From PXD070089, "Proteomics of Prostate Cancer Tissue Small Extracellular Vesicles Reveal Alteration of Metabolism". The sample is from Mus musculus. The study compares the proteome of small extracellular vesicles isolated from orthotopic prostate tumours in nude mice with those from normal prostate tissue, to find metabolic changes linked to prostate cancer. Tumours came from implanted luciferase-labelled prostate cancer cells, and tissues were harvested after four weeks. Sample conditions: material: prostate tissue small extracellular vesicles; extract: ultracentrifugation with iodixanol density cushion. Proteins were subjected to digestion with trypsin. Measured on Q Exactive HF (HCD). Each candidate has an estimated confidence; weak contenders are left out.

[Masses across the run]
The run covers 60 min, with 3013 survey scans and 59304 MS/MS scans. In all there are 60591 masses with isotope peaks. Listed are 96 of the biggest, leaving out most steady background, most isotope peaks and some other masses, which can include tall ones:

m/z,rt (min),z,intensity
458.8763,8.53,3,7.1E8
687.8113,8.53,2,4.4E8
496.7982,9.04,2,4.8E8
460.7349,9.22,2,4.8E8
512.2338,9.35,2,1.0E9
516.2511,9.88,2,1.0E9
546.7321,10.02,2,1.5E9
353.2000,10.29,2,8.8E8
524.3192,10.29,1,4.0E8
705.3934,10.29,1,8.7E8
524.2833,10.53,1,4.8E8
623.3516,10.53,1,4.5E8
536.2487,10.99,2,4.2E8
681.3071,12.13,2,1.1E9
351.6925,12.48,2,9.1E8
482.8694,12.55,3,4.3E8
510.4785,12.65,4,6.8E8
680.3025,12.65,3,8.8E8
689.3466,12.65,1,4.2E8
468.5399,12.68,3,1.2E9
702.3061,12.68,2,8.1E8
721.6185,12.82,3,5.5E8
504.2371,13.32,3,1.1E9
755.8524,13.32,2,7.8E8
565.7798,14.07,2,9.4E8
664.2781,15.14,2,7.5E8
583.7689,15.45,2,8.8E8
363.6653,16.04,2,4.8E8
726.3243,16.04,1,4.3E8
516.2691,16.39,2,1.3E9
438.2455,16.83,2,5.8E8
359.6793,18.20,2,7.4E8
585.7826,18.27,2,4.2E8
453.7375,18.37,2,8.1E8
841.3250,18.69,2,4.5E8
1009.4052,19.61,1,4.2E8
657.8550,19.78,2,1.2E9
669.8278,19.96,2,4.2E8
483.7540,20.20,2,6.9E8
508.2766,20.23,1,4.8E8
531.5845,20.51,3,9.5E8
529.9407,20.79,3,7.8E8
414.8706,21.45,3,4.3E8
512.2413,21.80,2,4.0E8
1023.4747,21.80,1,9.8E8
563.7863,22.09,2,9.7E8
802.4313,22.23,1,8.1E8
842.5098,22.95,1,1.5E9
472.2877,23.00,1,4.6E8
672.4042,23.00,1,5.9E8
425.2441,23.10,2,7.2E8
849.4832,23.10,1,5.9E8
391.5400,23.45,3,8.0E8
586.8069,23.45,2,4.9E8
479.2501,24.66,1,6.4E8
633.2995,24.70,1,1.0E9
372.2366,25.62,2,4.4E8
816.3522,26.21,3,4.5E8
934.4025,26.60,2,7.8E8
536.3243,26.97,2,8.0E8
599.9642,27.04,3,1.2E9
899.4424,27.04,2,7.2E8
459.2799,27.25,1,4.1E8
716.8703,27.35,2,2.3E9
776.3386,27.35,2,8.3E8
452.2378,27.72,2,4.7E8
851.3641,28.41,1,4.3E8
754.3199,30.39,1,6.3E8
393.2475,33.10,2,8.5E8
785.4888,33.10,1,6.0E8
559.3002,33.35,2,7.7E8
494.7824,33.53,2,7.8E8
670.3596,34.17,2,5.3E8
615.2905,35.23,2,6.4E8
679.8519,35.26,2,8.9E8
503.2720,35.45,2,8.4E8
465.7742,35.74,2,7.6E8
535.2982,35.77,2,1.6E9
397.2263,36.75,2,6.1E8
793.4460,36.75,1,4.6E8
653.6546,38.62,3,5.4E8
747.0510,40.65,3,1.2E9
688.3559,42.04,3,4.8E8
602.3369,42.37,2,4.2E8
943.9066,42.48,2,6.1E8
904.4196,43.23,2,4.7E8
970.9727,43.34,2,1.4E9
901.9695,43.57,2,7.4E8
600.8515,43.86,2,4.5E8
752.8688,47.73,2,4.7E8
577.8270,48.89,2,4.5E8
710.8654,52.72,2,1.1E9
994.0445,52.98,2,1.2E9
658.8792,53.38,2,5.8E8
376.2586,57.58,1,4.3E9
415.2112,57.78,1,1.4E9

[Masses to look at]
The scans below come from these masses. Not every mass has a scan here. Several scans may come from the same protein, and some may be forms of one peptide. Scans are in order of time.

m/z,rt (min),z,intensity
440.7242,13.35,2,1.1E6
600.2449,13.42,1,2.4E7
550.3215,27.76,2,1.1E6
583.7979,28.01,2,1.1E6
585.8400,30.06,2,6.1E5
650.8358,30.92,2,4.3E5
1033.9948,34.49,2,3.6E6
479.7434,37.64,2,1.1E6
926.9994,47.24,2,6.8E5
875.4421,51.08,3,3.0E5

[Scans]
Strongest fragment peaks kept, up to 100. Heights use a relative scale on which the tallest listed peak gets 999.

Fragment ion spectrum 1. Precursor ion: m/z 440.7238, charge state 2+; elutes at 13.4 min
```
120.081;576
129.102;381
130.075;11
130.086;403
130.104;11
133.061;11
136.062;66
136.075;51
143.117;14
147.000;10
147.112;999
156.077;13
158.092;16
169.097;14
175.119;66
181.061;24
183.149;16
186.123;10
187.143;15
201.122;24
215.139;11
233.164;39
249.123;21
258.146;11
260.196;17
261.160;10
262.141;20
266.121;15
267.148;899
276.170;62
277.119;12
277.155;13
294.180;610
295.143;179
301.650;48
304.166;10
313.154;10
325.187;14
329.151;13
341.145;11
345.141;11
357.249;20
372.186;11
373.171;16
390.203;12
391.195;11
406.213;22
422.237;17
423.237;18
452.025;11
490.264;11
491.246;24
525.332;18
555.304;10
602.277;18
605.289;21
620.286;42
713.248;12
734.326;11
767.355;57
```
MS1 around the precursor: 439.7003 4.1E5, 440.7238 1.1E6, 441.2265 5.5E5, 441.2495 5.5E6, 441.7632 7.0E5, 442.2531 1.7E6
Peak identities:
147.112	y1 +K
262.141	y2 +D
620.286	y5 +ETQ
767.355	y6 +F
261.160	b2 +IF
390.203	b3 +E
491.246	b4 +T
734.326	b6 +QD
129.102	y1-H2O
130.086	y1-NH3
373.171	y3-NH3
372.186	b3-H2O
602.277	b5-NH3
233.164	a2
249.123	internal FE-CO
277.119	internal FE
345.141	internal TQD
120.081	imm. F
130.104	y1-H2O isotope
Peptide: IFETQDK
Assignment confidence: near certain, 98%
Source protein: Hypoxia up-regulated protein 1 (Hyou1, Q9JKR6)

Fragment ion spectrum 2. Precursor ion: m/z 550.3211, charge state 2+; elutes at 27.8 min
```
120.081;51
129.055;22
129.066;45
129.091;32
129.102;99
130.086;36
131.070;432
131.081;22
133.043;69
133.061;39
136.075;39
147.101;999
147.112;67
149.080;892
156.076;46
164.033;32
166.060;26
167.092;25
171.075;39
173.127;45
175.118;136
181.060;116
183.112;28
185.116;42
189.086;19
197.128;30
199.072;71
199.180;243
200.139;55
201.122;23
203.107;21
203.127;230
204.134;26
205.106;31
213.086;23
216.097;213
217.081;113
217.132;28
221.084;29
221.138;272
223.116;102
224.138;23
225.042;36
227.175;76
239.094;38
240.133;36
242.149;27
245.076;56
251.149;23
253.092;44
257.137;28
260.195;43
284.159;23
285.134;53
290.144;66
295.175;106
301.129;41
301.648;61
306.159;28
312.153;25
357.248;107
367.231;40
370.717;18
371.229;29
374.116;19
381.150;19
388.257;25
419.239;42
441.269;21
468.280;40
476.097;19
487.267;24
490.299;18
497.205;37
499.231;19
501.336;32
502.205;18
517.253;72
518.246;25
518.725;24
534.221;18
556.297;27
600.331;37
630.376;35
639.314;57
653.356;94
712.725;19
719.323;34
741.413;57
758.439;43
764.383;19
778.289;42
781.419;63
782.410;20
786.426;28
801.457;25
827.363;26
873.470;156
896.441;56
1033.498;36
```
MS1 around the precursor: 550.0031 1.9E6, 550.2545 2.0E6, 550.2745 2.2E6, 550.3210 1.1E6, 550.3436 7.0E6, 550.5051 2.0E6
Peak identities:
147.112	y1 +K
260.195	y2 +L
357.248	y3 +P
600.331	y5 +DQ
786.426	y7 +SV
873.470	y8 +S
227.175	b2 +LL
129.102	y1-H2O
130.086	y1-NH3
468.280	y4-NH3
199.180	a2
Peptide: LLSSVDQPLK
Assignment confidence: likely, 80%
Source protein: F-actin-capping protein subunit beta (Capzb, P47757), if the peptide is right

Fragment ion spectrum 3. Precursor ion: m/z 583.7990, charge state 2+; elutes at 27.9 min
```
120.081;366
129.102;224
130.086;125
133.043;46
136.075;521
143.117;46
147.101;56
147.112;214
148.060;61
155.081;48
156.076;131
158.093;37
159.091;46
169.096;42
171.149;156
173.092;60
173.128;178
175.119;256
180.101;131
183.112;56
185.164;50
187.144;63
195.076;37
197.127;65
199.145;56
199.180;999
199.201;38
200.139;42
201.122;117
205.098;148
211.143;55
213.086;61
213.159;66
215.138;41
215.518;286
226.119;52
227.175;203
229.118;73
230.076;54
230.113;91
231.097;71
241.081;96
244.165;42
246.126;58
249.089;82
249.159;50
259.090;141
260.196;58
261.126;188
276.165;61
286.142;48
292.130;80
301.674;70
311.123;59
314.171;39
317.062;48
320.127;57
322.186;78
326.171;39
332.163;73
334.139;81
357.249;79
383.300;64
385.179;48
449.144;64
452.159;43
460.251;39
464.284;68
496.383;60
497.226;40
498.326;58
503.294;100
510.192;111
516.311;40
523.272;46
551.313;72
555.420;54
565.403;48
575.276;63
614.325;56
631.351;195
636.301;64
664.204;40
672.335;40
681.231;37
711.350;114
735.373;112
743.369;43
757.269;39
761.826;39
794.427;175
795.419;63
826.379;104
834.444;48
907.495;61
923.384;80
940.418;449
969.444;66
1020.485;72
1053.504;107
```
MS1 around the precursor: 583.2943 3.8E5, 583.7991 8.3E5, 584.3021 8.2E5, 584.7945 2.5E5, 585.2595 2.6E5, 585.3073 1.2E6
Peak identities:
147.112	y1 +K
260.196	y2 +I
464.284	y4 +GF
551.313	y5 +S
276.165	y5^2+
711.350	y6 +C(cam)
826.379	y7 +D
940.418	y8 +N
1053.504	y9 +I
227.175	b2 +II
1020.485	b9
129.102	y1-H2O
130.086	y1-NH3
923.384	y8-NH3
199.180	a2
575.276	p-NH3^2+
292.130	internal SGF
452.159	internal C(cam)SGF
120.081	imm. F
133.043	imm. C(cam)
Peptide: IINDC(cam)SGFIK
Assignment confidence: near certain, 99%
Source protein: Long-chain-fatty-acid--CoA ligase 1 (Acsl1, P41216)

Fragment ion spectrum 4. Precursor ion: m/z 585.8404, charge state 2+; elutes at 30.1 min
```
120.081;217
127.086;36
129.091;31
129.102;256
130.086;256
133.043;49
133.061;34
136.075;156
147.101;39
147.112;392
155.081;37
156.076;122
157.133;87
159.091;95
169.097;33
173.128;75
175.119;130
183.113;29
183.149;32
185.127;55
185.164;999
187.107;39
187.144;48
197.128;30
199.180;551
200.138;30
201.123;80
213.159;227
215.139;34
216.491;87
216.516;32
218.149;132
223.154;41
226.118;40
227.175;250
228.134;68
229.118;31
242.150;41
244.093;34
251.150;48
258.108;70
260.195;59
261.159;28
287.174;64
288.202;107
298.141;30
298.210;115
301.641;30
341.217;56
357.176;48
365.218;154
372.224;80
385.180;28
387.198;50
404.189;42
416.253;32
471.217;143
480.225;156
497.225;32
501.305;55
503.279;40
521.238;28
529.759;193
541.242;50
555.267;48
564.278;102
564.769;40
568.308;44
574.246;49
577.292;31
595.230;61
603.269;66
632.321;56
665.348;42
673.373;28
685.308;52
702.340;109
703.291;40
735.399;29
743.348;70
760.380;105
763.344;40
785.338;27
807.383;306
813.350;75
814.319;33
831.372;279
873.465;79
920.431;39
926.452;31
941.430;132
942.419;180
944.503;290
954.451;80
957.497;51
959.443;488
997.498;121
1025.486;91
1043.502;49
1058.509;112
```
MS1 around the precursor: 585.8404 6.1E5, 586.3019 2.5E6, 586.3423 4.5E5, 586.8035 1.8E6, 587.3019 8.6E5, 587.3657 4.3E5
Peak identities:
147.112	y1 +K
260.195	y2 +L
503.279	y4 +NE
632.321	y5 +E
760.380	y6 +Q
873.465	y7 +I
944.503	y8 +A
227.175	b2 +II
298.210	b3 +A
129.102	y1-H2O
130.086	y1-NH3
743.348	y6-NH3
199.180	a2
357.176	internal NEL
Peptide: IIAIQENELK
Assignment confidence: near certain, 99%
Source protein: Nucleobindin-2 (Nucb2, P81117)

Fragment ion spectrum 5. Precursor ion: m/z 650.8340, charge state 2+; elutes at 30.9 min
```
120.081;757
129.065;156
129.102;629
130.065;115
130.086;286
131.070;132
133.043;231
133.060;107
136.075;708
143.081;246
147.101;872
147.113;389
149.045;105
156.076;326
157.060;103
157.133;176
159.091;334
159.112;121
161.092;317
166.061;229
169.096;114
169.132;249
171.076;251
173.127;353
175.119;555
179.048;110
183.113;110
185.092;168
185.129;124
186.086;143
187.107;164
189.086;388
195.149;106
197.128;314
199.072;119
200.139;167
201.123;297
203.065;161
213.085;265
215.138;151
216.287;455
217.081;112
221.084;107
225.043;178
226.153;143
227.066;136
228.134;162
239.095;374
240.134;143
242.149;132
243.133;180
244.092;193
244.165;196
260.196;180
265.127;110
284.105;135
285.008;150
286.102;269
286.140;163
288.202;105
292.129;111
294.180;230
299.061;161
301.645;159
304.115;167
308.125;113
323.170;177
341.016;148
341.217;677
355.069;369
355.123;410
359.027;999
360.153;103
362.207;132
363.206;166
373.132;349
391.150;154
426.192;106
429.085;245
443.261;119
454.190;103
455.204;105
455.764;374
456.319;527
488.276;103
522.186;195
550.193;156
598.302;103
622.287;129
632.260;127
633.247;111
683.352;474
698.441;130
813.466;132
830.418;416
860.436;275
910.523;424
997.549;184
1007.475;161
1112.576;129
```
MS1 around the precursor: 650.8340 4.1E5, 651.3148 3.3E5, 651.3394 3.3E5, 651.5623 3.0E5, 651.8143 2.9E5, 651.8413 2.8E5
Peak identities:
147.113	y1 +K
260.196	y2 +L
456.319	y4 +PV
698.441	y6 +LE
813.466	y7 +D
910.523	y8 +P
455.764	y8^2+
997.549	y9 +S
1112.576	y10 +D
189.086	b2 +ST
304.115	b3 +D
391.150	b4 +S
129.102	y1-H2O
130.086	y1-NH3
341.217	y6-NH3^2+
598.302	y11-H2O^2+
171.076	b2-H2O
286.102	b3-H2O
373.132	b4-H2O
161.092	a2
Peptide: STDSPDLEPVLK
Assignment confidence: near certain, 99%
Source protein: Kininogen-1 (Kng1, O08677)

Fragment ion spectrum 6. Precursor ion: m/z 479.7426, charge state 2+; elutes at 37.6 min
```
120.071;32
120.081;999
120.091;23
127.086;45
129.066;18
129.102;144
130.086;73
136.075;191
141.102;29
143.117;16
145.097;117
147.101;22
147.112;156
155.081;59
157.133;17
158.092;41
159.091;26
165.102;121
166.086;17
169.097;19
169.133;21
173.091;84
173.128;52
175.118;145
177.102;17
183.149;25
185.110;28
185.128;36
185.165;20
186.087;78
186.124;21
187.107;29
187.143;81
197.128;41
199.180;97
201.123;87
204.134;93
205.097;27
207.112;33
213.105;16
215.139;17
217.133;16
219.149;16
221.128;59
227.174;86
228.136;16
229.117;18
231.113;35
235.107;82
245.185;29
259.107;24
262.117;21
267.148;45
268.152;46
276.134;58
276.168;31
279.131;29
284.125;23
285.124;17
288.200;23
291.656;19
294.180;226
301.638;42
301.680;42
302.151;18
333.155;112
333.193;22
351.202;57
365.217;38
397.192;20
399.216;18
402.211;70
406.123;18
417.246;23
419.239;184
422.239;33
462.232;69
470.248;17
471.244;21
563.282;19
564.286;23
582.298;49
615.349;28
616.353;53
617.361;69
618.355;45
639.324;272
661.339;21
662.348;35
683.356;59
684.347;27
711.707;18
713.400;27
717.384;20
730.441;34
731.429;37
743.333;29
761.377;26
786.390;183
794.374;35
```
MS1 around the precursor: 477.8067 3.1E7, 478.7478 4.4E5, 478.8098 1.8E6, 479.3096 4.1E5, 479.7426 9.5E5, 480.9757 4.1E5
Peak identities:
175.118	y1 +R
419.239	y3 +PF
582.298	y4 +Y
291.656	y4^2+
639.324	y5 +G
786.390	y6 +F
173.091	b2 +AT
158.092	y1-NH3
402.211	y3-NH3
155.081	b2-H2O
302.151	b3-H2O
145.097	a2
177.102	internal FG-CO
205.097	internal FG
120.081	imm. F
136.075	imm. Y
Peptide: ATFGYPFR
Assignment confidence: near certain, 98%
Source protein: Synaptophysin-like protein 1 (Sypl1, O09117)

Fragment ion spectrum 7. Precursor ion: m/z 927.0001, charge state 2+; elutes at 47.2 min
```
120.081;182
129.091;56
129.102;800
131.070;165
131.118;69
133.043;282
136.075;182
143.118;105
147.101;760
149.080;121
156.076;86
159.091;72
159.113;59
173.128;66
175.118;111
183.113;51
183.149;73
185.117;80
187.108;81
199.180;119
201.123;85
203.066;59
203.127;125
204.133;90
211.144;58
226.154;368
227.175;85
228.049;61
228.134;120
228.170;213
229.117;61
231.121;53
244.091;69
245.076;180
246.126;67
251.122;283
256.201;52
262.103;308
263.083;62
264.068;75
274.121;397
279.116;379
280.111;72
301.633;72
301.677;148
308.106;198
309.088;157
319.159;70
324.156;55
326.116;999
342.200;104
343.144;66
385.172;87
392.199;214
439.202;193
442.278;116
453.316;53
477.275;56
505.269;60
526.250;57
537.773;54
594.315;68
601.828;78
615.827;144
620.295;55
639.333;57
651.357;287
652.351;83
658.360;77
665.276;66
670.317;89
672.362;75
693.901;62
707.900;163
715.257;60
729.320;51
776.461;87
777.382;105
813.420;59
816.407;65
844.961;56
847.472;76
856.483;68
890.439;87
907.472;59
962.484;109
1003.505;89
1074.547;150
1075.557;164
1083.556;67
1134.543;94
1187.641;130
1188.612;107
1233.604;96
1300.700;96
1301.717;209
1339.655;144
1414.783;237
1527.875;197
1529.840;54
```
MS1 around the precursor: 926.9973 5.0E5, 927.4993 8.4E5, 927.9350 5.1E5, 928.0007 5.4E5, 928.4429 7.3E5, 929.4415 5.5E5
Peak identities:
326.116	y2 +C(cam)F
439.202	y3 +I
813.420	y14^2+
228.170	b2 +VK
453.316	b4 +PK
776.461	b7 +PPE
1301.717	b12
651.357	b12^2+
1414.783	b13 +I
707.900	b13^2+
1527.875	b14 +I
308.106	y2-H2O
962.484	y8-H2O
211.144	b2-NH3
856.483	b8-NH3
324.156	internal PPE
526.250	internal PEDLA
639.333	internal PEDLAI
665.276	internal PPEPED
120.081	imm. F
133.043	imm. C(cam)
Peptide: VKPKPPEPEDLAIIC(cam)F
Assignment confidence: likely, 80%
Source protein: Long-chain-fatty-acid--CoA ligase 1 (Acsl1, P41216), if the peptide is right

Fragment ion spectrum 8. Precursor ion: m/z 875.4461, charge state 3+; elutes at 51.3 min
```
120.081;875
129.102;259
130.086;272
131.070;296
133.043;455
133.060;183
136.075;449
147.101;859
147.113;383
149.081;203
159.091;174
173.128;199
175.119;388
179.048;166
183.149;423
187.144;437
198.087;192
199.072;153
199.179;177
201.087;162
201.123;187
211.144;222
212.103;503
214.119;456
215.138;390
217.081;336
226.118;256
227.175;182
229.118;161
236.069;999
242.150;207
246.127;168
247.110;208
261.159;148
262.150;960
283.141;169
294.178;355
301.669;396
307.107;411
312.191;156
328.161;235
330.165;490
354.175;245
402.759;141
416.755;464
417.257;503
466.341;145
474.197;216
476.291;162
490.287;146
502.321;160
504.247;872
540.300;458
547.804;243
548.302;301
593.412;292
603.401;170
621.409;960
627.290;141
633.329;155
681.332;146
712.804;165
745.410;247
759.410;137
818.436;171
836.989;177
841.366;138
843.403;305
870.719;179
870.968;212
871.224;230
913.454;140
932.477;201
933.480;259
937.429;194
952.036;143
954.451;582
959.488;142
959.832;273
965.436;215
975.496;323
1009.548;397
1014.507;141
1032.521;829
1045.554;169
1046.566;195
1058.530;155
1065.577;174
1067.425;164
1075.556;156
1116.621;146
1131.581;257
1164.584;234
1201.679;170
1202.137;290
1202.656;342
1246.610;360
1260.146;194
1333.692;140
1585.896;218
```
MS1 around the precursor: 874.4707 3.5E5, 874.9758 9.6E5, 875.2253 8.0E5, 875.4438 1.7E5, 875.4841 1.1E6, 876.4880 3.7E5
Peak identities:
147.113	y1 +K
187.144	y3^2+ +LL
502.321	y4 +E
745.410	y6 +NE
975.496	y8 +TE
1032.521	y9 +G
1131.581	y10 +V
1246.610	y11 +D
214.119	b3 +GGV
328.161	b4 +N
681.332	b7 +PQQ
841.366	b8 +C(cam)
954.451	b9 +L
1164.584	b11 +PI
129.102	y1-H2O
130.086	y1-NH3
1014.507	y9-H2O
937.429	b9-NH3
133.043	imm. C(cam)
Peptide: GGVNPQQC(cam)LPITLDVGTENEELLK
Assignment confidence: near certain, 99%
Source protein: NADP-dependent malic enzyme (Me1, P06801)

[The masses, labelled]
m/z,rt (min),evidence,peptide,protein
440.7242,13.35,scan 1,IFETQDK,Hyou1
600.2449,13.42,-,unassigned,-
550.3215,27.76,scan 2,LLSSVDQPLK (uncertain),"Capzb, if the peptide is right"
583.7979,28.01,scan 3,IINDC(cam)SGFIK,Acsl1
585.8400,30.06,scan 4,IIAIQENELK,Nucb2
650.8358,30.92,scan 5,STDSPDLEPVLK,Kng1
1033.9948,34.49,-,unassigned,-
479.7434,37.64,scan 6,ATFGYPFR,Sypl1
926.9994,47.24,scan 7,VKPKPPEPEDLAIIC(cam)F (uncertain),"Acsl1, if the peptide is right"
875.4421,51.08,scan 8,GGVNPQQC(cam)LPITLDVGTENEELLK,Me1